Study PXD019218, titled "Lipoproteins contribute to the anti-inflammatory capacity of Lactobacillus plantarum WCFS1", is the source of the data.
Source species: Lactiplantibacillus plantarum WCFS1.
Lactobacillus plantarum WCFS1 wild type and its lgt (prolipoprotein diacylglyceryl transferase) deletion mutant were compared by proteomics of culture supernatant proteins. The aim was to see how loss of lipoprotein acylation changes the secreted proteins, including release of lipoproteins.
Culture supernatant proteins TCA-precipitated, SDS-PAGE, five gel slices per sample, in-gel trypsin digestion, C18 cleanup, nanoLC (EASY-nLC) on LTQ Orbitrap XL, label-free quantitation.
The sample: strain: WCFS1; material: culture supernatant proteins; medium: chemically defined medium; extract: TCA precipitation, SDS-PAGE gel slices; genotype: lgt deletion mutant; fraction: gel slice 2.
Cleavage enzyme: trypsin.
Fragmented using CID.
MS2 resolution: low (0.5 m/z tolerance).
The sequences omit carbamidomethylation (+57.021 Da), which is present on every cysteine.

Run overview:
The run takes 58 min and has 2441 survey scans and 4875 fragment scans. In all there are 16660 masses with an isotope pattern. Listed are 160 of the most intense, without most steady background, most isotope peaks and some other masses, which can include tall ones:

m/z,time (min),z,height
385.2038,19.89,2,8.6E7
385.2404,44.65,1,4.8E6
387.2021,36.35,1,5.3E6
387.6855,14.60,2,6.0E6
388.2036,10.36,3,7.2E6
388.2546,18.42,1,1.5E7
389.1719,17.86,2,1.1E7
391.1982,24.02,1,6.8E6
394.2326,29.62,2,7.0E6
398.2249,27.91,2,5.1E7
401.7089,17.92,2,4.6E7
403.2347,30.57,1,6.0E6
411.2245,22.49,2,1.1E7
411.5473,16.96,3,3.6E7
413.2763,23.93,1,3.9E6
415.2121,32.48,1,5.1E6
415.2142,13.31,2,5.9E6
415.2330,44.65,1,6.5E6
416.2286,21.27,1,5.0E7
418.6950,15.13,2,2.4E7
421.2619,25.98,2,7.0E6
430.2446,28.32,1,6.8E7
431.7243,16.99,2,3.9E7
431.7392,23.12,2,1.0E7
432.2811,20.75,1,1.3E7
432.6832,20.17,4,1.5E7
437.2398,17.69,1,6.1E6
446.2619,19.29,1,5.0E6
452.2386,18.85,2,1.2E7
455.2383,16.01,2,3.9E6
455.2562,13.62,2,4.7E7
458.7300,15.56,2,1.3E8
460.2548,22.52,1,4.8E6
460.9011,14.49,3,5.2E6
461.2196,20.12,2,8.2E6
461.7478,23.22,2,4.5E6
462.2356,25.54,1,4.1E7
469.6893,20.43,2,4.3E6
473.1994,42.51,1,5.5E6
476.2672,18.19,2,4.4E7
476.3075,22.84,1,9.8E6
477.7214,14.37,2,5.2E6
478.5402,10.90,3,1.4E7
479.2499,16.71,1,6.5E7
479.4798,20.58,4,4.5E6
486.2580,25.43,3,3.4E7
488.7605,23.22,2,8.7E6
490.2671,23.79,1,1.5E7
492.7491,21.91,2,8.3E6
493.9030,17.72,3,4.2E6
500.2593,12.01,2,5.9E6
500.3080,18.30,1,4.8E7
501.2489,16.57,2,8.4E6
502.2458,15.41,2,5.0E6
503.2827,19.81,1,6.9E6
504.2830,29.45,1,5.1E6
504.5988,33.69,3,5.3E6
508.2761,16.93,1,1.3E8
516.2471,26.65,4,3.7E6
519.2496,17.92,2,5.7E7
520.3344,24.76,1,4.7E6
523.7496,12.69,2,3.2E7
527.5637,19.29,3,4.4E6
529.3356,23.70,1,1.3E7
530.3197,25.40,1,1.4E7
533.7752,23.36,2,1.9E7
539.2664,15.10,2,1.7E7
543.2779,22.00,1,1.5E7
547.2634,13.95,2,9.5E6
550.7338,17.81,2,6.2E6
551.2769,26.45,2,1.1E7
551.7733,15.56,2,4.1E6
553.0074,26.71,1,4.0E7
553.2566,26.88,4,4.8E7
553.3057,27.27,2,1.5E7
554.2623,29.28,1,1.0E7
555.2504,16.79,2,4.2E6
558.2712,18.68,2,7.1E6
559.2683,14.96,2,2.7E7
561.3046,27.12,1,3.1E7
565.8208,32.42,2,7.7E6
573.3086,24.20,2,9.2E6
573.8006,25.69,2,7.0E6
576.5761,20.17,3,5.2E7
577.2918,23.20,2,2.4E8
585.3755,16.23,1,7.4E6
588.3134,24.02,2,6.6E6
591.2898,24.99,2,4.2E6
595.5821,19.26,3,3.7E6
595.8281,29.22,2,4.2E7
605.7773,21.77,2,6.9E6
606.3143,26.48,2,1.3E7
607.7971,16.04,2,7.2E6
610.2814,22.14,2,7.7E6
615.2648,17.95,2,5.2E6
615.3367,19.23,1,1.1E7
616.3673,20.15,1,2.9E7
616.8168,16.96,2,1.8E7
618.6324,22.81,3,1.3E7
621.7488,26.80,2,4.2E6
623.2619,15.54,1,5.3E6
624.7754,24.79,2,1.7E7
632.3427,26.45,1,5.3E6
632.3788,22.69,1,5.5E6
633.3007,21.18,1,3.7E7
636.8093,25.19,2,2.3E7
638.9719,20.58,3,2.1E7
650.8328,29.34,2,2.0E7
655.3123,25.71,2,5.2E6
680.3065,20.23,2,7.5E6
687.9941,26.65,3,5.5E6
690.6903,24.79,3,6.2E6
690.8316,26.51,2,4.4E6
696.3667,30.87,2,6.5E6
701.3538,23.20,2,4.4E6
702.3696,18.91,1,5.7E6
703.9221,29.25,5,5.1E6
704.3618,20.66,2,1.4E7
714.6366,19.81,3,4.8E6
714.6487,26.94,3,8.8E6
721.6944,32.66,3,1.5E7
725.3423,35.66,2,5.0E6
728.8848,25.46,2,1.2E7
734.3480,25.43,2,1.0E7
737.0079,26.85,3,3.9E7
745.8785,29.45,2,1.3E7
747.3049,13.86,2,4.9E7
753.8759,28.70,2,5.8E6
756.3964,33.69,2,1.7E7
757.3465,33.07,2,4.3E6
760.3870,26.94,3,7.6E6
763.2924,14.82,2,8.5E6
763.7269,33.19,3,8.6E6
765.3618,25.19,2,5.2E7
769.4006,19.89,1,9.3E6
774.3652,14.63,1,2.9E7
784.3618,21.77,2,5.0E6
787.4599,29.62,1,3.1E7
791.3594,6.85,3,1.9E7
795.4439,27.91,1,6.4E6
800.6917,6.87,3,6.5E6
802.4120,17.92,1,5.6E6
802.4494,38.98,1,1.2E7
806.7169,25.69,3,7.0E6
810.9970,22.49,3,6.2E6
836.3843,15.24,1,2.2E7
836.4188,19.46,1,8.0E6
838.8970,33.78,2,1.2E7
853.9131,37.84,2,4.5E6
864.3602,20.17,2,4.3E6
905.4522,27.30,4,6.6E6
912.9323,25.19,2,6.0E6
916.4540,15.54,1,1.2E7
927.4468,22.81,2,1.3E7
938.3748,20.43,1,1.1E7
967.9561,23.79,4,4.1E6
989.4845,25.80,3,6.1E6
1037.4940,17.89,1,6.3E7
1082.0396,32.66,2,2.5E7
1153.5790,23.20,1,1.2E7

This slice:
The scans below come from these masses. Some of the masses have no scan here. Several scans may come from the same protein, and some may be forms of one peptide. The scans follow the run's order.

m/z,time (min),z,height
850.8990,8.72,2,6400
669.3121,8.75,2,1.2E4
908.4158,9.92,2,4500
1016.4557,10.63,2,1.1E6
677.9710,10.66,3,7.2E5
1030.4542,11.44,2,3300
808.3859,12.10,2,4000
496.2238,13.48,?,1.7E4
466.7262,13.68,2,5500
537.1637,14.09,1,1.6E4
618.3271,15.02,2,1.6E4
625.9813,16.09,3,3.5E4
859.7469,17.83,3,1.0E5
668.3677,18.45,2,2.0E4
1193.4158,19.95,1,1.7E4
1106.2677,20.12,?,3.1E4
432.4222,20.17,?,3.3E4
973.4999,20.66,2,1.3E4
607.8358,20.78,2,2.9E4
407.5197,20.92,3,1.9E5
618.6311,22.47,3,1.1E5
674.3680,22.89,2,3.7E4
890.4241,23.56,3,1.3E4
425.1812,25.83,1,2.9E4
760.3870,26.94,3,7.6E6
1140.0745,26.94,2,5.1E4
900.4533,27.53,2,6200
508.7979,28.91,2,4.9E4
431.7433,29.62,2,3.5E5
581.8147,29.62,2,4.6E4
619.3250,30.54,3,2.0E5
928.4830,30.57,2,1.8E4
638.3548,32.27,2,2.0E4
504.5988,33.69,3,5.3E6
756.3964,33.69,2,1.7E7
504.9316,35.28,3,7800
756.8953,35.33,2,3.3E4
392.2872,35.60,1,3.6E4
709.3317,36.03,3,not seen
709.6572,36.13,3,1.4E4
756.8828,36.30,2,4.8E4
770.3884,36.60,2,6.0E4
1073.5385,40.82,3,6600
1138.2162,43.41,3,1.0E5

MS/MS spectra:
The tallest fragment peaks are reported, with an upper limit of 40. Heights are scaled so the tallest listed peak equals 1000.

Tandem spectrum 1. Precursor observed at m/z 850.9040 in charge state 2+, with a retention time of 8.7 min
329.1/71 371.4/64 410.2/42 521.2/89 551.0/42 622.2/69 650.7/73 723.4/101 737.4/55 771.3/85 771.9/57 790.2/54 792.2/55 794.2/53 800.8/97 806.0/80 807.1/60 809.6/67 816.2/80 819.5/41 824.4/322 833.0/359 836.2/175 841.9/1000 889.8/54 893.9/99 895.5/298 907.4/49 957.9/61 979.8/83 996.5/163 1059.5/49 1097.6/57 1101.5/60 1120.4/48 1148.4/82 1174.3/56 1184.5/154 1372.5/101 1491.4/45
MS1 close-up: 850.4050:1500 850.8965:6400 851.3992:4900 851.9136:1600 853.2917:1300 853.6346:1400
Candidate: QAESTSTTTATTSATSR
How sure: 99%
Other candidates: none
Protein: Cell wall hydrolase/muramidase (acm2, F9URD9)
Peak annotations:
- precursor-H2O++, 841.9
- y9+, 895.5
- y10+, 996.5
- y12+, 1184.5
- y7+, 723.4
- y14+, 1372.5
- y5+, 521.2
- b3+, 329.1
- y6+, 622.2
- y11+, 1097.6
- y8+, 794.2
- b9+, 907.4

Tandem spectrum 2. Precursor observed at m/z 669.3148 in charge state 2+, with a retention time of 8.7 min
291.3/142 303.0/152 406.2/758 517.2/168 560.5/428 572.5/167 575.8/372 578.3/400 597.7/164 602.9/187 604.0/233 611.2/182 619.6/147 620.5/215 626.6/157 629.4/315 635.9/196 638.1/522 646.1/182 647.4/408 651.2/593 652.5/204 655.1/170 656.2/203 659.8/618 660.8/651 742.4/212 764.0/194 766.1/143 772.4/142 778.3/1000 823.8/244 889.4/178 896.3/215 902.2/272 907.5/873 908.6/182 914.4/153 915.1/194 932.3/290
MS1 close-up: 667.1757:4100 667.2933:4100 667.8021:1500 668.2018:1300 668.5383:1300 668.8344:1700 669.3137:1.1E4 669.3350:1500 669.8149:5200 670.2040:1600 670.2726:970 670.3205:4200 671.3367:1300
Candidate: TSNQEISTAN[+0.9840]GSK
How sure: 85%
Other candidates: none
Protein: Mannose-specific adhesin, LPXTG-motif cell wall anchor (msa, F9UN23)
Peak annotations:
- y8+, 778.3
- y9+, 907.5
- y4+, 406.2
- precursor-H2O++, 659.8
- b5+, 560.5
- y6+, 578.3
- b9+, 932.3
- b7-H2O+, 742.4
- y9+ isotope, 908.6
- y9-H2O+, 889.4
- b9-H2O+, 914.4
- b3+, 303.0
- y3+, 291.3

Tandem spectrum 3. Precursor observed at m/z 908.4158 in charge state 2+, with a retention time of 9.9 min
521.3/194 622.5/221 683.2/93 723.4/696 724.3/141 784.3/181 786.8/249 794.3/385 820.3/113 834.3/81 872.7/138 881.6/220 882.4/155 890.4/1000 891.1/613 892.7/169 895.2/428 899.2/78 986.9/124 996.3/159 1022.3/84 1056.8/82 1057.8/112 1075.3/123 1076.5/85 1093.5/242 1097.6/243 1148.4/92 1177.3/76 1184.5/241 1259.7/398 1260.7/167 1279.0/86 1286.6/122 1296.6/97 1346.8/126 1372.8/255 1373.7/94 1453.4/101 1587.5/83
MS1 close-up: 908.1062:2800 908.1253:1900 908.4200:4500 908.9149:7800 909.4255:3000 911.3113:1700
Relative to scan 1, this peptide measures about 115.02 Da heavier. The peaks in common include scan 1's y5+, y6+, y7+, y8+, y9+, y11+, y12+ and y14+. Shifted by that mass: that scan's b9+ to 1022.3 (b10+ here).
Candidate: DQAESTSTTTATTSATSR
How sure: 99%
Other candidates: none
Protein: Cell wall hydrolase/muramidase (acm2, F9URD9)
Peak annotations:
- y7+, 723.4
- y9+, 895.2
- y8+, 794.3
- y14+, 1372.8
- y16++, 786.8
- y11+, 1097.6
- b11+, 1093.5
- y12+, 1184.5
- y6+, 622.5
- y5+, 521.3
- y7+ isotope, 724.3
- b8+, 820.3
- b15+, 1453.4
- y14+ isotope, 1373.7
- b10+, 1022.3
- precursor-H2O++, 899.2
- b12-NH3+, 1177.3

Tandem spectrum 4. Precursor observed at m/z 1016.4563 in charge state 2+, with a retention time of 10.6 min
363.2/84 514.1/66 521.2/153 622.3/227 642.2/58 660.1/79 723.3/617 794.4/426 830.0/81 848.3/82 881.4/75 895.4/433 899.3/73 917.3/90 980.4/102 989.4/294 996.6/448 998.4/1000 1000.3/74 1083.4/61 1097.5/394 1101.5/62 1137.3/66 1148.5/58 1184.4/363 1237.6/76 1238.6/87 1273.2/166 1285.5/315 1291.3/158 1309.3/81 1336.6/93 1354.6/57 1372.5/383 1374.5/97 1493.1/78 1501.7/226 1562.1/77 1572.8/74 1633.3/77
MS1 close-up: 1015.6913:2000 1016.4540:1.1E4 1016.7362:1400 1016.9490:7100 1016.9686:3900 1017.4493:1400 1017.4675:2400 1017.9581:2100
Compared with scan 3, this peptide measures about 216.08 Da heavier. Shared peaks include that scan's y5+, y6+, y7+, y8+, y9+, y11+, y12+ and y14+. Shifted by that mass: that scan's b10+ to 1238.6 (b12+ here), b11+ to 1309.3 (b13+ here).
Candidate: TDDQAESTSTTTATTSATSR
How sure: 99%
Other candidates: none
Protein: Cell wall hydrolase/muramidase (acm2, F9URD9)
Peak annotations:
- y7+, 723.3
- y10+, 996.6
- y9+, 895.4
- y8+, 794.4
- y11+, 1097.5
- y14+, 1372.5
- y12+, 1184.4
- y13+, 1285.5
- y6+, 622.3
- y15+, 1501.7
- b13-H2O+, 1291.3
- y5+, 521.2
- b9-H2O+, 917.3
- b12+, 1238.6
- y3+, 363.2
- b8+, 848.3
- b13+, 1309.3
- b6+, 660.1
- y16+, 1572.8
- b5-NH3+, 514.1
- b11+, 1137.3
- b6-H2O+, 642.2
- y14-H2O+, 1354.6

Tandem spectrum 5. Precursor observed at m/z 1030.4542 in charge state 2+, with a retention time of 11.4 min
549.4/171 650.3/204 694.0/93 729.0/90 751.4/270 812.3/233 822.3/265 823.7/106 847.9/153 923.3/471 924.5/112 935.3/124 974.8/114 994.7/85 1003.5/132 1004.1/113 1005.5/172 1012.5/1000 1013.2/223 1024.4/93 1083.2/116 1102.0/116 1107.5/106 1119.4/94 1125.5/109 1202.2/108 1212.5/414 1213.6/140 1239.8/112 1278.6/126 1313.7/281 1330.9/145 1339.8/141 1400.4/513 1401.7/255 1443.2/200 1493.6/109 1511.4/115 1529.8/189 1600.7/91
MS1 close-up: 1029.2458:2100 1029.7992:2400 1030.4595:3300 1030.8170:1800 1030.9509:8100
Candidate: TDDQAESTSTTTATTS[+27.9949]ATSR
How sure: 40%
Other candidates: TDDQAESTSTTTATTSATS[+27.9949]R (40%); TDDQAESTSTTTATTSAT[+27.9949]SR (10%)
These differ only in where the modification sits.
Protein: Cell wall hydrolase/muramidase (acm2, F9URD9)
Peak annotations (best match):
- y14+, 1400.4
- y9+, 923.3
- y12+, 1212.5
- y13+, 1313.7
- y7+, 751.4
- y8+, 822.3
- y6+, 650.3
- y15+, 1529.8
- y12+ isotope, 1213.6
- b9+, 935.3
- b15+, 1511.4
- y9+ isotope, 924.5
- y11+, 1125.5
- b15-H2O+, 1493.6
- y11-H2O+, 1107.5
- b11-H2O+, 1119.4
- y10+, 1024.4
- y16+, 1600.7
- b7-H2O+, 729.0

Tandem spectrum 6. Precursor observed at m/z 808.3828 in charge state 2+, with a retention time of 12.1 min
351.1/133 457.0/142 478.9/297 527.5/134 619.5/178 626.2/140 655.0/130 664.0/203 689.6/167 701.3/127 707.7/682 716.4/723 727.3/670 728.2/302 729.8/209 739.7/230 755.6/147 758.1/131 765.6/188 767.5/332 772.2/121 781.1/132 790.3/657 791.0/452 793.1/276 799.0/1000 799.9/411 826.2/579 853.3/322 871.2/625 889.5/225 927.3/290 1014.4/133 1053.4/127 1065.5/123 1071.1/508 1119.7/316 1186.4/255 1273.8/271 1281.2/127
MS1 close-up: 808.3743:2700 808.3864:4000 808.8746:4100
Candidate: ALTGSDGSTVTM[+15.9949]GSTSK
How sure: 99%
Other candidates: none
Protein: Cell surface protein, CscB family (lp_2978, F9USB0)
Peak annotations:
- precursor-H2O++, 799.0
- y15++, 716.4
- y7+, 727.3
- b9+, 790.3
- b10-H2O+, 871.2
- y8+, 826.2
- y11+, 1071.1
- y7+ isotope, 728.2
- y5+, 478.9
- y9+, 927.3
- y12+, 1186.4
- b10+, 889.5
- y6+, 626.2
- y10+, 1014.4
- y11-H2O+, 1053.4
- b9-H2O+, 772.2

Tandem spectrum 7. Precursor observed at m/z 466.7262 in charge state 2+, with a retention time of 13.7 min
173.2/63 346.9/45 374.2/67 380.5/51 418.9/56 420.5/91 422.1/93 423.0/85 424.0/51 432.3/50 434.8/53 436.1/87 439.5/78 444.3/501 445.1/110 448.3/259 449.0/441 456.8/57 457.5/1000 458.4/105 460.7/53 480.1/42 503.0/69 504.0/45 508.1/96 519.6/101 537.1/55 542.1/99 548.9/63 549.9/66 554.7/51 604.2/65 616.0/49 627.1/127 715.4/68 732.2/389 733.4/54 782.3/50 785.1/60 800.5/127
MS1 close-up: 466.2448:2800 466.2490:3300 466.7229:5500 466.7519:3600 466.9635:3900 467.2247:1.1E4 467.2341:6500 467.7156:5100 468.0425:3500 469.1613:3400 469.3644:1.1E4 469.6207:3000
Candidate: no confident match

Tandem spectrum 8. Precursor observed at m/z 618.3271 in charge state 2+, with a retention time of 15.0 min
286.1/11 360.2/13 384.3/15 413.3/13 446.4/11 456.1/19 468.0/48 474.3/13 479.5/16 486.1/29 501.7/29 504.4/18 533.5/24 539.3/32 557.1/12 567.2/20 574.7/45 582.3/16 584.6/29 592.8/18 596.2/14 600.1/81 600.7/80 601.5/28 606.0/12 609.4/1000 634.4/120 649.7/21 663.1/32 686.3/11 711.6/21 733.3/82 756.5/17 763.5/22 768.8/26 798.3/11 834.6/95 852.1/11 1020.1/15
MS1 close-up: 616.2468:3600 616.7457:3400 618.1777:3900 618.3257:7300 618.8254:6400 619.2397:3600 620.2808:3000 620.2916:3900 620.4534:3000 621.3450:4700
Candidate: QSSVTVTSEVAK
How sure: 99%
Other candidates: none
Protein: Cell wall hydrolase/muramidase (acm2, F9URD9)
Peak annotations:
- precursor-H2O++, 609.4
- y6+, 634.4
- y8+, 834.6
- y7+, 733.3
- b6-H2O+, 584.6
- b5-NH3+, 486.1
- y5+, 533.5

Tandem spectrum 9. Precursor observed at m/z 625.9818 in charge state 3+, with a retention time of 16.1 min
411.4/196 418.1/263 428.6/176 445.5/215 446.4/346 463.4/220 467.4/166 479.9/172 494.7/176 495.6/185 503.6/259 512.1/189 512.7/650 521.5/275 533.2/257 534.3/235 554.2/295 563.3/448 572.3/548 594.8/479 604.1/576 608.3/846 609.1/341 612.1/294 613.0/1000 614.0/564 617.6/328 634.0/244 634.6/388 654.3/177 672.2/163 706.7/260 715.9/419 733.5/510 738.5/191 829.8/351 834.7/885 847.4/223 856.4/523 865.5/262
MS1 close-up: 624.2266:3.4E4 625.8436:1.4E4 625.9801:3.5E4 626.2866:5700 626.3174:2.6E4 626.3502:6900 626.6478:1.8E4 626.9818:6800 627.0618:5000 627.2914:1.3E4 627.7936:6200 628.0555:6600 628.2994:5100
Against scan 8, this peptide measures about 640.28 Da heavier. The peaks in common include that scan's y5+, y6+, y7+ and y8+.
Candidate: SHVTTDQSSVTVTSEVAK
How sure: 99%
Other candidates: none
Protein: Cell wall hydrolase/muramidase (acm2, F9URD9)
Peak annotations:
- y8+, 834.7
- b11++, 572.3
- b8+, 856.4
- y7+, 733.5
- b14++, 715.9
- y6+, 634.6
- y4+, 446.4
- b17++, 865.5
- y5+, 533.2
- b9-H2O++, 463.4
- y9++, 467.4

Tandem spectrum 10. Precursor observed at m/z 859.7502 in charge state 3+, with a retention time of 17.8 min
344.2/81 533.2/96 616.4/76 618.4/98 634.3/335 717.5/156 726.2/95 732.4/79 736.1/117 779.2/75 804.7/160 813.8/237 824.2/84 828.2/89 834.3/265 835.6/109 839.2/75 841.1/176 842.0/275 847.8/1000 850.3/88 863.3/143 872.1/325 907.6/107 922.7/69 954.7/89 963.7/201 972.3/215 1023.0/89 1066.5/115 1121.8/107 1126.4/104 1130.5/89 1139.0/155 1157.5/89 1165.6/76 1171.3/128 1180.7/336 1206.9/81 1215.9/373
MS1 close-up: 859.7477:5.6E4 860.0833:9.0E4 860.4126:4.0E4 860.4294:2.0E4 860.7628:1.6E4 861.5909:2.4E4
Compared with scan 9, this peptide measures about 701.31 Da heavier. Recurring here: that scan's y5+, y6+ and y8+. Shifted by that mass, divided by the ion's charge: that scan's b11++ to 922.7 (b19++ here), b14++ to 1066.5 (b22++ here), b17++ to 1215.9 (b25++ here).
Candidate: ASAAASQDSHVTTDQSSVTVTSEVAK
How sure: 90%
Other candidates: none
Protein: Cell wall hydrolase/muramidase (acm2, F9URD9)
Peak annotations:
- b25++, 1215.9
- b24++, 1180.7
- y6+, 634.3
- b18++, 872.1
- y8+, 834.3
- b17-H2O++, 813.8
- b20++, 972.3
- y14-H2O++, 717.5
- y22++, 1139.0
- b18-H2O++, 863.3
- b15++ or y21+++, 736.1
- b22++, 1066.5
- b12+, 1126.4
- y12++, 618.4
- y5+, 533.2
- y14++, 726.2
- b21++, 1023.0
- a5+, 344.2
- y6-H2O+, 616.4
- y23-H2O++, 1165.6
- b16++, 779.2
- b19++, 922.7

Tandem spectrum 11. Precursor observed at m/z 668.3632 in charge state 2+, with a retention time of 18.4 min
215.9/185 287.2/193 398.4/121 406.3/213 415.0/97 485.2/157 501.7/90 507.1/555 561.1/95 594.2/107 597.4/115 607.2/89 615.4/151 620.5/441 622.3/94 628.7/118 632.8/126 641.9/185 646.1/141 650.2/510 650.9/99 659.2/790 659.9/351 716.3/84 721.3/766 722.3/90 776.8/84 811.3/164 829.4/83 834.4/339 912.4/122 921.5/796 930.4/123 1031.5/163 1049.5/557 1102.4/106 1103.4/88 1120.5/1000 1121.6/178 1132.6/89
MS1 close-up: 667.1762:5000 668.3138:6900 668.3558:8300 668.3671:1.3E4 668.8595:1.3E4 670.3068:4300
Candidate: SQAQSLTITTTGK
How sure: 99%
Other candidates: none
Protein: Mannose-specific adhesin, LPXTG-motif cell wall anchor (msa, F9UN23)
Peak annotations:
- y11+, 1120.5
- y9+, 921.5
- precursor-H2O++, 659.2
- y7+, 721.3
- y10+, 1049.5
- y5+, 507.1
- y6+, 620.5
- y8+, 834.4
- y4+, 406.3
- b3+, 287.2
- b2+, 215.9
- y11+ isotope, 1121.6
- b8-H2O+, 811.3
- b10+, 1031.5
- b5-NH3+, 485.2
- b6+, 615.4
- b9+, 930.4
- b9-H2O+, 912.4
- b4+, 415.0
- y11++, 561.1
- y7+ isotope, 722.3
- b11+, 1132.6
- b7+, 716.3
- b8+, 829.4

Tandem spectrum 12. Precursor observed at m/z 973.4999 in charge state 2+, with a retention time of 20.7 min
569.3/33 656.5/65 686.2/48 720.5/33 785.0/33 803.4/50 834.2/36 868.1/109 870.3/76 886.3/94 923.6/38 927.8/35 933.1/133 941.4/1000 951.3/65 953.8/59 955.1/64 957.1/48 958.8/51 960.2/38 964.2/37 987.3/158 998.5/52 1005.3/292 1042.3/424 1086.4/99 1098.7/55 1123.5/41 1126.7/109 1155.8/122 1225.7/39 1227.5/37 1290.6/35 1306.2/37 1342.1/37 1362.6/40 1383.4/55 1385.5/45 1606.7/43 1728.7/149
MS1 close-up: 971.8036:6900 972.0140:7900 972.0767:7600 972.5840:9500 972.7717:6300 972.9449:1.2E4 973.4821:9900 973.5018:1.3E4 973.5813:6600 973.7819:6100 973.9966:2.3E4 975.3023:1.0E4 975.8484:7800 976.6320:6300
Candidate: TTVSESDALTPSTPNQVAK
How sure: 90%
Other candidates: none
Protein: Cell surface protein, LPXTG-motif cell wall anchor (wapA, F9US93)
Peak annotations:
- y9+, 941.4
- y10+, 1042.3
- b10+, 1005.3
- b10-H2O+, 987.3
- b17+, 1728.7
- y11+, 1155.8
- b9-H2O+, 886.3
- b13+, 1290.6
- y11-H2O++, 569.3

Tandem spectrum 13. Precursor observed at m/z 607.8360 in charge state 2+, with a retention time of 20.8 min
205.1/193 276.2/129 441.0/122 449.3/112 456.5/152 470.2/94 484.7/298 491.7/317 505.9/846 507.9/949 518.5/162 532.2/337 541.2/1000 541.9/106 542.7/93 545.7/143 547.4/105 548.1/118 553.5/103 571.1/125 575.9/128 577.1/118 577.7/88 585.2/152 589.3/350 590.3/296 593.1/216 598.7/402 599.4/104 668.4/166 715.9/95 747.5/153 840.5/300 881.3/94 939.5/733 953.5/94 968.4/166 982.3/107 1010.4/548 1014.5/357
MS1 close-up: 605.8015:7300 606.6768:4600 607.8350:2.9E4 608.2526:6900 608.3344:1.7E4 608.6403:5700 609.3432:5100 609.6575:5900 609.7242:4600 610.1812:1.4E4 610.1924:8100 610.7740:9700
Candidate: ISPKIETAVAAD
How sure: 99%
Other candidates: none
Protein: Cell wall hydrolase/muramidase (acm2, F9URD9)
Peak annotations:
- y10++, 507.9
- b10++, 505.9
- b9+, 939.5
- precursor-H2O++, 598.7
- y10+, 1014.5
- b8+, 840.5
- y2+, 205.1
- b6+, 668.4
- y3+, 276.2
- b9++, 470.2

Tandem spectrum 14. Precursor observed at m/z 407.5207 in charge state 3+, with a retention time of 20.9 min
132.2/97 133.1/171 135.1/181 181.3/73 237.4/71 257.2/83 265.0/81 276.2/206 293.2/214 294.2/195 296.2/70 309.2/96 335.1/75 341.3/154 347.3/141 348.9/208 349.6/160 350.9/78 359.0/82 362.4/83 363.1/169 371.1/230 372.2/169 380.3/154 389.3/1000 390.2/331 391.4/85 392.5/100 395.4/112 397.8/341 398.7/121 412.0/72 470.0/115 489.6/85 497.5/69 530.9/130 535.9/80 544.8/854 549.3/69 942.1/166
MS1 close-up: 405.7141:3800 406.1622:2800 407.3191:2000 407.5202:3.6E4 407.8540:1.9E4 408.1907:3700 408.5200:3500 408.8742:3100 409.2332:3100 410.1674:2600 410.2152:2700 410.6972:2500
Candidate: MDNQNSERAR
How sure: 30%
Other candidates: none
Protein: ATP-dependent Clp protease, ATP-binding subunit ClpL (clpL, F9ULD9), if the peptide is right
Peak annotations:
- y9++, 544.8
- b5-H2O++, 293.2
- b3++, 181.3

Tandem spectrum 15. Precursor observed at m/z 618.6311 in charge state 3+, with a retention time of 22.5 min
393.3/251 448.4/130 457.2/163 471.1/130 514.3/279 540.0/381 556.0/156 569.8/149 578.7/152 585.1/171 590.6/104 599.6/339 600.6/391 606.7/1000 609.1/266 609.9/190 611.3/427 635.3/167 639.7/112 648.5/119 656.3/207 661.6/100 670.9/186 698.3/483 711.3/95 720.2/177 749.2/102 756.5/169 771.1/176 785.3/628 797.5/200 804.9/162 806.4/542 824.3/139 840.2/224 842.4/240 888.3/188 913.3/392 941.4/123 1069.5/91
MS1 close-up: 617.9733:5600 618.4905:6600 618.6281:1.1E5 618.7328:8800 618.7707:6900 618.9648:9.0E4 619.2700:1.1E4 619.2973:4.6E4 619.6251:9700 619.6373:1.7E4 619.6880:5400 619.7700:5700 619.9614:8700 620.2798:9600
Candidate: IETAVAADAVQSSAM[+15.9949]M[+15.9949]AR
How sure: 99%
Other candidates: none
Protein: Cell wall hydrolase/muramidase (acm2, F9URD9)
Peak annotations:
- y7+, 785.3
- y16++, 806.4
- y6+, 698.3
- y5+, 611.3
- y8+, 913.3
- y4+, 540.0
- y11++, 599.6
- b5+, 514.3
- y3+ or y7++, 393.3
- b9+, 842.4
- b7+, 656.3
- y13++, 670.9
- y14++, 720.2
- b6+, 585.1
- y12++, 635.3
- y8++, 457.2
- b16++, 804.9
- b12++, 578.7
- b12-H2O++, 569.8
- b10++, 471.1
- b10+, 941.4
- b11+, 1069.5

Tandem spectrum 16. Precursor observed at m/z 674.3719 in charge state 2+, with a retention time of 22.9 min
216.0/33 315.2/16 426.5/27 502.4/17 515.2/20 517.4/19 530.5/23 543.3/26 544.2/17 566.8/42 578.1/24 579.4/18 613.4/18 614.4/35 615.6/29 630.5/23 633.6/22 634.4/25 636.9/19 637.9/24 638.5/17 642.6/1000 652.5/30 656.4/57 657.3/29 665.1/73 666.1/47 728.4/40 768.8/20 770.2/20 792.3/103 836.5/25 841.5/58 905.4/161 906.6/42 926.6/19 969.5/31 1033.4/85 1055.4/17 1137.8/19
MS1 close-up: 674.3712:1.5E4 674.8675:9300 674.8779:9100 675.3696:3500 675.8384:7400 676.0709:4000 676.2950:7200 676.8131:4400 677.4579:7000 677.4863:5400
Candidate: TNVKIDVNLGM[+15.9949]K
How sure: 80%
Other candidates: none
Protein: Cell surface protein, LPXTG-motif cell wall anchor (wapA, F9US93), if the peptide is right
Peak annotations:
- y8+, 905.4
- y7+, 792.3
- y9+, 1033.4
- y8+ isotope, 906.6
- y10++, 566.8
- b2+, 216.0
- a9+, 969.5
- y5+, 578.1

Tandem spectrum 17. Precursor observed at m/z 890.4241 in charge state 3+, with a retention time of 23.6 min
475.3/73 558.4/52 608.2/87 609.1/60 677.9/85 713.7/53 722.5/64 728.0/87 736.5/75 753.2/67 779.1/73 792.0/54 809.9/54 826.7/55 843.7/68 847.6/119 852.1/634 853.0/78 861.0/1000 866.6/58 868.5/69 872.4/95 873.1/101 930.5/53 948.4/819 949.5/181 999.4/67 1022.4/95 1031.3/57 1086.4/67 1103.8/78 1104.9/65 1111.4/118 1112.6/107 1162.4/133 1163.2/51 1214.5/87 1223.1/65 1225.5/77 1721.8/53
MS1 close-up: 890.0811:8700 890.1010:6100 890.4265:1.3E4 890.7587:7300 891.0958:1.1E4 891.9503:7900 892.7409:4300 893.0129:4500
Candidate: YVDTTGHQLAQGTANYPDGAYVNGR picked at isotope +1
How sure: 90%
Other candidates: none
Protein: Mannose-specific adhesin, LPXTG-motif cell wall anchor (msa, F9UN23)
Peak annotations:
- b16++, 861.0
- y9+, 948.4
- b16-H2O++, 852.1
- y9+ isotope, 949.5
- b22++, 1162.4
- y10+, 1111.4
- b21++, 1112.6
- b20-NH3++ or b20-H2O++, 1022.4
- b11+, 1214.5
- y5+, 608.2
- y14++, 728.0
- b13-H2O++ or y19+++, 677.9
- y11+, 1225.5
- b10+, 1086.4
- b14++, 722.5
- y15++, 792.0
- y9-H2O+, 930.5

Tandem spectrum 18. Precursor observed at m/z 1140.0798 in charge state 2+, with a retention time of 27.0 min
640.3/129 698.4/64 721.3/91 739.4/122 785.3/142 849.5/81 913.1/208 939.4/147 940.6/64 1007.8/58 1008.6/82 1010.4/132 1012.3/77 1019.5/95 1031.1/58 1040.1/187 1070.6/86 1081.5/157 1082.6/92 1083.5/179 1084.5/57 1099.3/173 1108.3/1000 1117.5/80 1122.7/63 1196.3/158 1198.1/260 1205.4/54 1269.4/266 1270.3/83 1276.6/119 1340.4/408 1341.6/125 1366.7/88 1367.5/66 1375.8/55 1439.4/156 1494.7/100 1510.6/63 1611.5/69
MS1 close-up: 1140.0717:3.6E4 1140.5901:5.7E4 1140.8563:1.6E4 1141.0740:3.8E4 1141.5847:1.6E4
Against scan 15, the neutral mass is about 425.27 Da heavier. Recurring here: that scan's y7+ and y8+. Shifted by that mass: scan 15's b5+ to 939.4 (b9+ here), b6+ to 1010.4 (b10+ here), b7+ to 1081.5 (b11+ here), b10+ to 1366.7 (b14+ here), b11+ to 1494.7 (b15+ here).
Candidate: ISPKIETAVAADAVQSSAM[+15.9949]M[+15.9949]AR
How sure: 99%
Other candidates: none
Protein: Cell wall hydrolase/muramidase (acm2, F9URD9)
Peak annotations:
- y13+, 1340.4
- y12+, 1269.4
- y8+, 913.1
- y20++, 1040.1
- y10+ or y21++, 1083.5
- b11+, 1081.5
- y14+, 1439.4
- b9+, 939.4
- y7+, 785.3
- b10+, 1010.4
- a6+, 640.3
- b15+, 1494.7
- b11+ isotope, 1082.6
- b14+, 1366.7
- y12+ isotope, 1270.3
- y9+, 1012.3
- y16+, 1611.5
- b14+ isotope, 1367.5
- b9+ isotope, 940.6
- y15+, 1510.6
- y20-H2O++, 1031.1

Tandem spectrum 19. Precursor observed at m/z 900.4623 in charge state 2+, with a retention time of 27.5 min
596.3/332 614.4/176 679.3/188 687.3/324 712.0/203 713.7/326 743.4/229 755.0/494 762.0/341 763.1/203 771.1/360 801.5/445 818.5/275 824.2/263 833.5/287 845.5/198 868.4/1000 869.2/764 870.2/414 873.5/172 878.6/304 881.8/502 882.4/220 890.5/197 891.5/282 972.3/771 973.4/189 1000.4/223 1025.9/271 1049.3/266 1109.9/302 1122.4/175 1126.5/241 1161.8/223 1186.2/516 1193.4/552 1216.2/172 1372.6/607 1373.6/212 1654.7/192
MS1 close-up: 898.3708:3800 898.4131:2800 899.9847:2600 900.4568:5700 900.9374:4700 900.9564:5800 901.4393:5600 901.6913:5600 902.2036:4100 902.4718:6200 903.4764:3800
Candidate: NLSIADTIGDHQQM[+15.9949]IK
How sure: 50%
Other candidates: none
Protein: Cell surface protein, LPXTG-motif cell wall anchor (wapA, F9US93), if the peptide is right
Peak annotations:
- b9-NH3+, 868.4
- y8+, 972.3
- y12+, 1372.6
- y10+, 1186.2
- b6-H2O+, 596.3
- a7+ or y12++, 687.3
- precursor-H2O++, 891.5
- y13++, 743.4
- b10+, 1000.4
- y12+ isotope, 1373.6
- y8+ isotope, 973.4
- b6+, 614.4

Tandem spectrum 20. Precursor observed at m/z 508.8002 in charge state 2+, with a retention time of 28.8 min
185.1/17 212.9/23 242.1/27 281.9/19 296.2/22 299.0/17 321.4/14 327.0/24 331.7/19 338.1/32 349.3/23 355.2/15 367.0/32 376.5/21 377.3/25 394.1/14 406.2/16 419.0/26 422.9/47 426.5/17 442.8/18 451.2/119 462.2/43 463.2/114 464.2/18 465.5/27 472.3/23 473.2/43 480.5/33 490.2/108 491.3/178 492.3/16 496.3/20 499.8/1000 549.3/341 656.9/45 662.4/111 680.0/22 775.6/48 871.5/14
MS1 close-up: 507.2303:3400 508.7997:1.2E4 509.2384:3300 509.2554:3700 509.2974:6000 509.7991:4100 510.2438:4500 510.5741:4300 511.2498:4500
Candidate: QLIIPNYR
How sure: 60%
Other candidates: none
Protein: Mannose-specific adhesin, LPXTG-motif cell wall anchor (msa, F9UN23), if the peptide is right
Peak annotations:
- precursor-H2O++, 499.8
- y4+, 549.3
- b4-NH3+, 451.2
- y5+, 662.4
- y6+, 775.6
- b2+, 242.1

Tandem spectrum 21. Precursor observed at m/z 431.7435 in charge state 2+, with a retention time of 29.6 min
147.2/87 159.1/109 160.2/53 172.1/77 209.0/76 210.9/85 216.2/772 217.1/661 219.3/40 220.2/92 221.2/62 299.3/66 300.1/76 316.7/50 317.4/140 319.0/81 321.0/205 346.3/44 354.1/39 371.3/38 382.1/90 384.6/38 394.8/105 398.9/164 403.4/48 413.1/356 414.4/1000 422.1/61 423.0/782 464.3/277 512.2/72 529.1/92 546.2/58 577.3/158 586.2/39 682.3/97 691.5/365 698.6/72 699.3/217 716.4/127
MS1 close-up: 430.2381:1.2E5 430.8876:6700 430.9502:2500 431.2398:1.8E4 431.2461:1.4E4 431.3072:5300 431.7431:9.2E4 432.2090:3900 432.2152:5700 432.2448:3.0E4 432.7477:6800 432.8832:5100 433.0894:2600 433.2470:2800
Candidate: GNNLFGIK
How sure: 99%
Other candidates: none
Protein: Cell wall hydrolase/muramidase (acm2, F9URD9)
Peak annotations:
- precursor-H2O++, 423.0
- y6+, 691.5
- y4+, 464.3
- b7-NH3+, 699.3
- y5+, 577.3
- y3+, 317.4
- b7+, 716.4
- b4-NH3+, 382.1
- y1+, 147.2
- b2+, 172.1
- y3-H2O+, 299.3
- b5+, 546.2
- y7++, 403.4
- y6++, 346.3
- a4+, 371.3

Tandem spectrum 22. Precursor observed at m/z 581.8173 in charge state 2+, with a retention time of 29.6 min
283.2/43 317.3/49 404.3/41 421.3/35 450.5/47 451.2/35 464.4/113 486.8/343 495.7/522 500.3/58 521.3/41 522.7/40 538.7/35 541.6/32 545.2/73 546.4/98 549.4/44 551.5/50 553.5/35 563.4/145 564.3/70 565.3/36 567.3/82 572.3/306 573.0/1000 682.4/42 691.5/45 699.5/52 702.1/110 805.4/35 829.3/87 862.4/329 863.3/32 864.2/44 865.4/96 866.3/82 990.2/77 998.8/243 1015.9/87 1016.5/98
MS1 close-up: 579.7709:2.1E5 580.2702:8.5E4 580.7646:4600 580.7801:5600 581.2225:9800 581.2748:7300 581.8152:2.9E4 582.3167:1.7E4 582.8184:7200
Against scan 21, the neutral mass is about 300.15 Da heavier. The two peak together, so the shorter may have broken off the longer in the ion source. Shared peaks include scan 21's y3+, y4+ and y6+. Shifted by that mass: that scan's b7+ to 1016.5 (b10+ here).
Candidate: ATQGNNLFGIK
How sure: 99%
Other candidates: none
Protein: Cell wall hydrolase/muramidase (acm2, F9URD9)
Peak annotations:
- precursor-H2O++, 573.0
- y9++, 495.7
- y8+, 862.4
- y4+, 464.4
- y10++, 546.4
- b10+, 1016.5
- b8-NH3+, 829.3
- b7+, 699.5
- y3+, 317.3
- y6+, 691.5
- b3-H2O+, 283.2
- b7-NH3+, 682.4
- y7+, 805.4
- y8+ isotope, 863.3

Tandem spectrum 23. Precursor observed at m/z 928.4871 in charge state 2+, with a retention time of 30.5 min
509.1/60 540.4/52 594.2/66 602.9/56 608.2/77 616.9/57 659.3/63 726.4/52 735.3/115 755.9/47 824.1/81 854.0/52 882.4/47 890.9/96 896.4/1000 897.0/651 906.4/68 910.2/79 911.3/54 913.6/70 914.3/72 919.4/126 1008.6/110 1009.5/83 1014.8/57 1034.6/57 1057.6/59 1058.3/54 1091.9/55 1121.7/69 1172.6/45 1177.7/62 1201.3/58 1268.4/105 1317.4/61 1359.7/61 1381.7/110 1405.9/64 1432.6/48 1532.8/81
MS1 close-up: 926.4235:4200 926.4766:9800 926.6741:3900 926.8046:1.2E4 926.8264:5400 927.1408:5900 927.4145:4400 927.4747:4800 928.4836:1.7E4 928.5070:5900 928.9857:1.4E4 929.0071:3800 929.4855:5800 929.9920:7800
Candidate: STRAM[+15.9949]TSQEIFLSQIK
How sure: 90%
Other candidates: none
Protein: Cell wall hydrolase/muramidase (acm2, F9URD9)
Peak annotations:
- precursor-H2O++, 919.4
- y6+, 735.3
- b12+, 1381.7
- b9+, 1008.6
- b11+, 1268.4
- b9+ isotope, 1009.5
- b10+, 1121.7

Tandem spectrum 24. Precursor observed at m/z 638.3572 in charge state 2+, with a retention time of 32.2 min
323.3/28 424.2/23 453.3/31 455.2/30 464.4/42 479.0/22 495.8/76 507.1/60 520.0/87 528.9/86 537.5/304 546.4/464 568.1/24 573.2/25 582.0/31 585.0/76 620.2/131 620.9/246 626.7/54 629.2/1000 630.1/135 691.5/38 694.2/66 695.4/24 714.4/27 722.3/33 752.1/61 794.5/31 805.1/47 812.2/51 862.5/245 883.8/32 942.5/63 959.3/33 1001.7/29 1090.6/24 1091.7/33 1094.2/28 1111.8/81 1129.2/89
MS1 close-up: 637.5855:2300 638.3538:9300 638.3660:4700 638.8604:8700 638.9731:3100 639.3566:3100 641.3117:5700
Against scan 22, the neutral mass is about 113.08 Da heavier. Recurring here: that scan's y8+, y9++ and y10++. Shifted by that mass: scan 22's b7+ to 812.2 (b8+ here), b10+ to 1129.2 (b11+ here).
Candidate: LATQGNNLFGIK
How sure: 99%
Other candidates: none
Protein: Cell wall hydrolase/muramidase (acm2, F9URD9)
Peak annotations:
- precursor-H2O++, 629.2
- y10++, 546.4
- y8+, 862.5
- b11+, 1129.2
- y9++, 495.8
- b6+, 585.0
- b8+, 812.2
- b9+, 959.3
- b5-H2O+, 453.3
- b6-NH3+, 568.1

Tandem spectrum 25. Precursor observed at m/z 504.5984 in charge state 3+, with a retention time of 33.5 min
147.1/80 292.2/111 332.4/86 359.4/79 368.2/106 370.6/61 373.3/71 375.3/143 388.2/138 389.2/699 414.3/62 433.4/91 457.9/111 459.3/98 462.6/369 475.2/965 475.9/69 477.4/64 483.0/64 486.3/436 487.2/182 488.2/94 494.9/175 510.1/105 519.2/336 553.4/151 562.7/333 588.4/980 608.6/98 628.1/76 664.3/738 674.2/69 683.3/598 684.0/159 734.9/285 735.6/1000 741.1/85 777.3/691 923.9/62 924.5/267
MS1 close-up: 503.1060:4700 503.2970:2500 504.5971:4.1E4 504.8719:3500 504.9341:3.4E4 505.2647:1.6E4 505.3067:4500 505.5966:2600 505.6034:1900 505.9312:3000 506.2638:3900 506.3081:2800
Compared with scan 23, this peptide measures about 344.19 Da lighter. Recurring here: scan 23's y6+. Shifted by that mass: that scan's b9+ to 664.3 (b6+ here), b10+ to 777.3 (b7+ here), b11+ to 924.5 (b8+ here).
Candidate: AM[+15.9949]TSQEIFLSQIK
How sure: 99%
Other candidates: none
Protein: Cell wall hydrolase/muramidase (acm2, F9URD9)
Peak annotations:
- y6+, 735.6
- y5+, 588.4
- y4+, 475.2
- b6+, 664.3
- b7++, 389.2
- b7+, 777.3
- b12++, 683.3
- b8++, 462.6
- b9++, 519.2
- b10++, 562.7
- b8+, 924.5
- y9++, 553.4
- y3+, 388.2
- a3+, 292.2
- y6++, 368.2
- y1+, 147.1
- y6-H2O++, 359.4
- b12-H2O++, 674.2

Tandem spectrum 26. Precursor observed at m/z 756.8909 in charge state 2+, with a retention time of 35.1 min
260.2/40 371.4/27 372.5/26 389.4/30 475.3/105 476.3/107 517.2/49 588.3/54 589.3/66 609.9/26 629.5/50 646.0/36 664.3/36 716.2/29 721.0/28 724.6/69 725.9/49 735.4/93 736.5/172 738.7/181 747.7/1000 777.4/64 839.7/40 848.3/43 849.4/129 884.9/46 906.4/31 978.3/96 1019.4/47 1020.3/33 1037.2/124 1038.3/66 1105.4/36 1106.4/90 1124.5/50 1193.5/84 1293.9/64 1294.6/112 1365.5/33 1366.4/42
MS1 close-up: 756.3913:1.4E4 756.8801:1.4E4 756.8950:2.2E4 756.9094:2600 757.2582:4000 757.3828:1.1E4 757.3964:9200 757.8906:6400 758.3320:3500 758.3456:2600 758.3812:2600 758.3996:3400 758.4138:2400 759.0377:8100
Candidate: AM[+15.9949]TSQEIFLSQ[+0.9840]IK
How sure: 98%
Other candidates: none
Protein: Cell wall hydrolase/muramidase (acm2, F9URD9)
Peak annotations:
- precursor-H2O++, 747.7
- y6+, 736.5
- y7+, 849.4
- b9+, 1037.2
- y11+, 1294.6
- y4+, 476.3
- y8+, 978.3
- b10-H2O+ or y9+, 1106.4
- y10+, 1193.5
- b9+ isotope, 1038.3
- y5+, 589.3
- b7+, 777.4
- y10-H2O++, 588.3
- b10+, 1124.5
- b5-H2O+, 517.2
- b9-H2O+, 1019.4
- b12+, 1366.4
- y2+, 260.2
- b6+, 664.3
- b8-H2O+, 906.4

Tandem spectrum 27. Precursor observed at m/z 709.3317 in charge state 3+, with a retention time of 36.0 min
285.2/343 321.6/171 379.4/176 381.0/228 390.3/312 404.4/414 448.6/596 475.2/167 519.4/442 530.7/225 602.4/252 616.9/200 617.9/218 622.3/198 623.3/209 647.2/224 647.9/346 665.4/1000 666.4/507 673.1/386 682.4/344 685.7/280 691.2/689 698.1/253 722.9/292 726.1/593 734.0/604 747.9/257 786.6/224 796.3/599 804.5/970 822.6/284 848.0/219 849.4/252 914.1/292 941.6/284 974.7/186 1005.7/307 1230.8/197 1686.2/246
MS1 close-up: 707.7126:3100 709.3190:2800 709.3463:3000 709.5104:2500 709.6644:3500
Candidate: ADIDGNFHDFVVNYDGATR
How sure: 90%
Other candidates: none
Protein: Mannose-specific adhesin, LPXTG-motif cell wall anchor (msa, F9UN23)
Peak annotations:
- y6-NH3+ or b12++, 665.4
- b14++, 804.5
- y7+, 796.3
- y8++, 448.6
- y5+, 519.4
- y4+, 404.4
- y6+, 682.4
- y16++, 914.1
- b13++, 722.9
- y18+++, 685.7

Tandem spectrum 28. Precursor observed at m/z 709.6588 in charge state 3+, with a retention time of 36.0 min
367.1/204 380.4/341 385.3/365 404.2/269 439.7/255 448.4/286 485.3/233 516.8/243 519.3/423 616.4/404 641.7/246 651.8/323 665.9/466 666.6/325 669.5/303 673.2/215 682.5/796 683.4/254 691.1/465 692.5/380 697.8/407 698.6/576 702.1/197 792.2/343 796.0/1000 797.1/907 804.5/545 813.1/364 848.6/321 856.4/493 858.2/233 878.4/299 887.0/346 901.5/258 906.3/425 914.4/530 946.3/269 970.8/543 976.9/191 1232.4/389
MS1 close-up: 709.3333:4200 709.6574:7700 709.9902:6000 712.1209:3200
Compared with scan 27, this peptide measures about 0.98 Da heavier. Recurring here: scan 27's y4+, y5+, y6+ and y16++.
Candidate: ADIDGNFHDFVVN[+0.9840]YDGATR
How sure: 55%
Other candidates: ADIDGNFHDFVVNYDGATR picked at isotope +1 (30%); ADIDGN[+0.9840]FHDFVVNYDGATR (5%)
Protein: Mannose-specific adhesin, LPXTG-motif cell wall anchor (msa, F9UN23)
Peak annotations (best match):
- y6+, 682.5
- y17++, 970.8
- y16++, 914.4
- b12++, 665.9
- y5+, 519.3
- y12++, 697.8
- b11++, 616.4
- y8-H2O+, 878.4
- y4+, 404.2
- y6+ isotope, 683.4
- b18++, 976.9

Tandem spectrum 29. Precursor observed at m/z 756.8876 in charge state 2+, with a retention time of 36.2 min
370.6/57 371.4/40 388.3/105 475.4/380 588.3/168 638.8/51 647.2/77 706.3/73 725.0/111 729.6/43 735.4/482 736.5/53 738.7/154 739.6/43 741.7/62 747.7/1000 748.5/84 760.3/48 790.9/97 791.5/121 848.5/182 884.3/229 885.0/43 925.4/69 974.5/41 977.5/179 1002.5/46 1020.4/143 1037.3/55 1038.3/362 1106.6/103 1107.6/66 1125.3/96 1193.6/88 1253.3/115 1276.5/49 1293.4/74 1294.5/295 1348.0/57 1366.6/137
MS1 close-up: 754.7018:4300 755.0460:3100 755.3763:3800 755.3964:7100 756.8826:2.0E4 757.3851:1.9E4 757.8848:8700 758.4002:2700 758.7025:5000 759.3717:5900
Same precursor as scan 26. A modification may sit on another residue here, which would move the fragments between the two sites. Shared peaks include scan 26's b12+, y10+ and y11+.
Candidate: AM[+15.9949]TSQ[+0.9840]EIFLSQIK
How sure: 99%
Other candidates: none
Protein: Cell wall hydrolase/muramidase (acm2, F9URD9)
Peak annotations:
- precursor-H2O++, 747.7
- y6+, 735.4
- y4+, 475.4
- b9+, 1038.3
- y11+, 1294.5
- y7+, 848.5
- y8+, 977.5
- y5+, 588.3
- b9-H2O+, 1020.4
- b12+, 1366.6
- y3+, 388.3
- y9+, 1106.6
- b10+, 1125.3
- y10+, 1193.6
- b6-H2O+, 647.2
- b8+, 925.4
- y6+ isotope, 736.5
- y11-H2O++, 638.8
- y11-H2O+, 1276.5
- b7-H2O+, 760.3

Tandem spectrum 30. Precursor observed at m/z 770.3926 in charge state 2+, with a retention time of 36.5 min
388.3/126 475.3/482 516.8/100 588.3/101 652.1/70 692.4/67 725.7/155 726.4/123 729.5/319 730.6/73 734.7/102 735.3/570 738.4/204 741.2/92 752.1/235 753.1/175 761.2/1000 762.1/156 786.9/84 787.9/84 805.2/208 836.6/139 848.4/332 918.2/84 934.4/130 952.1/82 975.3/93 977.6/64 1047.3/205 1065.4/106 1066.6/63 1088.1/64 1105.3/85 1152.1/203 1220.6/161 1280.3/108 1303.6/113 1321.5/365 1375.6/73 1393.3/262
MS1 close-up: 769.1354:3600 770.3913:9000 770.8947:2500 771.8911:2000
Relative to scan 25, this peptide measures about 28.00 Da heavier. Recurring here: scan 25's y3+, y4+, y5+ and y6+. Moved by the same mass: that scan's b6+ to 692.4, b7+ to 805.2, b8+ to 952.1.
Candidate: AM[+15.9949]TS[+27.9949]QEIFLSQIK
How sure: 85%
Other candidates: none
Protein: Cell wall hydrolase/muramidase (acm2, F9URD9)
Peak annotations:
- precursor-H2O++, 761.2
- y6+, 735.3
- y4+, 475.3
- y11+, 1321.5
- y7+, 848.4
- b7+, 805.2
- b9-H2O+, 1047.3
- y10+, 1220.6
- b8-H2O+, 934.4
- y3+, 388.3
- y11-H2O+, 1303.6
- b11+, 1280.3
- b9+, 1065.4
- y12++, 734.7
- y5+, 588.3
- y9+, 1105.3
- b8+, 952.1
- b12-H2O+, 1375.6
- b6+, 692.4
- y8+, 977.6

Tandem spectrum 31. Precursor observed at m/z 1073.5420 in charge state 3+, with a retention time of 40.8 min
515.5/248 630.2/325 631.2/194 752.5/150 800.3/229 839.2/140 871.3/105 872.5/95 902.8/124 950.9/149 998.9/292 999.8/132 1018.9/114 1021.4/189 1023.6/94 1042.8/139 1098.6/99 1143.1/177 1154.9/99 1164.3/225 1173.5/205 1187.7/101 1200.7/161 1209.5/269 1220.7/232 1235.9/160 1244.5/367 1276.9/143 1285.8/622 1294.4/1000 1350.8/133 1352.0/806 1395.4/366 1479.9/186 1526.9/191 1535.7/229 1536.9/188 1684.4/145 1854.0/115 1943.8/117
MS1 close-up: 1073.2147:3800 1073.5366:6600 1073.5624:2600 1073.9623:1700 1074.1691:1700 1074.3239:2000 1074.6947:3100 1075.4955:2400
Candidate: TVFTDAVTGEKTYGGWSAAQQFAAVDSPAIK picked at isotope +2
How sure: 90%
Other candidates: none
Protein: Mannose-specific adhesin, LPXTG-motif cell wall anchor (msa, F9UN23)
Peak annotations:
- b25++, 1294.4
- b26++, 1352.0
- b24++, 1244.5
- b27++, 1395.4
- y6+, 630.2
- b23++, 1209.5
- y5+, 515.5
- y8+, 800.3
- b30++, 1535.7
- b22++, 1173.5
- b30-H2O++, 1526.9
- b10+, 1021.4
- b24-H2O++ or b24-NH3++, 1235.9
- y15++, 752.5
- y18++, 902.8
- y9+, 871.3
- y21++, 1098.6

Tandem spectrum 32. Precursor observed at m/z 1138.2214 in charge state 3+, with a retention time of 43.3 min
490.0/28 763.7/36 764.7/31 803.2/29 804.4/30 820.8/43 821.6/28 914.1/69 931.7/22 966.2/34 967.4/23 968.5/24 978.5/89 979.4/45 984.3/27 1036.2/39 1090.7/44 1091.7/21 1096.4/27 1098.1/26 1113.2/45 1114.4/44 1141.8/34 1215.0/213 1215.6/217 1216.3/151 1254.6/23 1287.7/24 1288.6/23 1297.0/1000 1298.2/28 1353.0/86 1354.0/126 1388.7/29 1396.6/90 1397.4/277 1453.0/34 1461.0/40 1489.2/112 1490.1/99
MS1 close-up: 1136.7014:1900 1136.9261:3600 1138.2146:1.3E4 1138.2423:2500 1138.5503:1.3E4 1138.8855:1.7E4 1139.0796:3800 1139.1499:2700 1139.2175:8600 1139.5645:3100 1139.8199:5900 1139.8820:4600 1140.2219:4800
Candidate: GSYQGQSIYFPTQEWNGSQYITIQDAFRK
How sure: 99%
Other candidates: none
Protein: Cell wall hydrolase/muramidase (acm2, F9URD9)
Peak annotations:
- y21++, 1297.0
- y20++, 1215.6
- y25++, 1489.2
- y23++, 1396.6
- y8+ or y16++, 978.5
- y22++, 1353.0
- y15++, 914.1
- y14++, 820.8
- y24++, 1461.0
- y19++, 1141.8
- b8-NH3+, 804.4
- y8++, 490.0
- b9+, 984.3
- y21-H2O++, 1287.7
- b9-NH3+, 967.4
- y10+, 1254.6
- y23+++, 931.7

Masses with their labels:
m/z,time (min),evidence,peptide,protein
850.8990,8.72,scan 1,QAESTSTTTATTSATSR,acm2
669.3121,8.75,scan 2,TSNQEISTAN[+0.9840]GSK,msa
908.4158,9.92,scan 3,DQAESTSTTTATTSATSR,acm2
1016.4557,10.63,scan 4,TDDQAESTSTTTATTSATSR,acm2
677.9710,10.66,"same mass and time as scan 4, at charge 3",TDDQAESTSTTTATTSATSR,acm2
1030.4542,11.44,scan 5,TDDQAESTSTTTATTS[+27.9949]ATSR (site uncertain),acm2
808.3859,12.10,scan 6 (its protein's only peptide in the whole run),ALTGSDGSTVTM[+15.9949]GSTSK,"Cell surface protein, CscB family (F9USB0) (rests on one peptide)"
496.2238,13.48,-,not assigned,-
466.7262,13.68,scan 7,not assigned,-
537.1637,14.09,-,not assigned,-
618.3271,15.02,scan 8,QSSVTVTSEVAK,acm2
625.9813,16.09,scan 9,SHVTTDQSSVTVTSEVAK,acm2
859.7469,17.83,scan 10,ASAAASQDSHVTTDQSSVTVTSEVAK,acm2
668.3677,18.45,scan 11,SQAQSLTITTTGK,msa
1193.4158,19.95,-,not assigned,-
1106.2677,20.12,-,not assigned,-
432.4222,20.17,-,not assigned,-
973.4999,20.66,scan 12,TTVSESDALTPSTPNQVAK,wapA
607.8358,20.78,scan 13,ISPKIETAVAAD,acm2
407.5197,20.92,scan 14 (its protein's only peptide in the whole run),MDNQNSERAR (only a guess),"clpL, if the peptide is right (rests on one peptide)"
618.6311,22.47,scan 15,IETAVAADAVQSSAM[+15.9949]M[+15.9949]AR,acm2
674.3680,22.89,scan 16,TNVKIDVNLGM[+15.9949]K (uncertain),"wapA, if the peptide is right"
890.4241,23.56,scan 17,YVDTTGHQLAQGTANYPDGAYVNGR picked at isotope +1,msa
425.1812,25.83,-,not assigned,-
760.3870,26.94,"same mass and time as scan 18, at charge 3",ISPKIETAVAADAVQSSAM[+15.9949]M[+15.9949]AR,acm2
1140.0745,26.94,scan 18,ISPKIETAVAADAVQSSAM[+15.9949]M[+15.9949]AR,acm2
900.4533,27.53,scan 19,NLSIADTIGDHQQM[+15.9949]IK (uncertain),"wapA, if the peptide is right"
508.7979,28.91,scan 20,QLIIPNYR (uncertain),"msa, if the peptide is right"
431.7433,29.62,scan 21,GNNLFGIK,acm2
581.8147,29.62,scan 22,ATQGNNLFGIK,acm2
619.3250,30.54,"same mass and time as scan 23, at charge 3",STRAM[+15.9949]TSQEIFLSQIK,acm2
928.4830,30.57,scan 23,STRAM[+15.9949]TSQEIFLSQIK,acm2
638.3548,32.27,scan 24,LATQGNNLFGIK,acm2
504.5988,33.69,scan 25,AM[+15.9949]TSQEIFLSQIK,acm2
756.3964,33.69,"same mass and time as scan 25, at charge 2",AM[+15.9949]TSQEIFLSQIK,acm2
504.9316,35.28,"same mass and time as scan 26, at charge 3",AM[+15.9949]TSQEIFLSQ[+0.9840]IK,acm2
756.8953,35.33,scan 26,AM[+15.9949]TSQEIFLSQ[+0.9840]IK,acm2
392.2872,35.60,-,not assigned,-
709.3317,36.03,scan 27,ADIDGNFHDFVVNYDGATR,msa
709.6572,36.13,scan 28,ADIDGNFHDFVVN[+0.9840]YDGATR (modification uncertain),msa
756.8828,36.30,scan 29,AM[+15.9949]TSQ[+0.9840]EIFLSQIK,acm2
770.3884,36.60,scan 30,AM[+15.9949]TS[+27.9949]QEIFLSQIK,acm2
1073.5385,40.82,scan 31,TVFTDAVTGEKTYGGWSAAQQFAAVDSPAIK picked at isotope +2,msa
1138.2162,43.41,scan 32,GSYQGQSIYFPTQEWNGSQYITIQDAFRK,acm2

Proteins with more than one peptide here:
- Scans 1, 3, 4, 5, 8, 9, 10, 13, 15, 18, 21, 22, 23, 24, 25, 26, 29, 30 and 32: 15 peptides of Cell wall hydrolase/muramidase (acm2, F9URD9). These scans cover residues 80-99, 170-195, 215-252 and 284-324 of its 785 residues.
- Scans 2, 11, 17, 27, 28 and 31: 5 peptides of Mannose-specific adhesin, LPXTG-motif cell wall anchor (msa, F9UN23). These scans cover residues 216-228, 414-426, 444-462, 523-547 and 759-789 of its 1010 residues. Scan 20 may belong here too.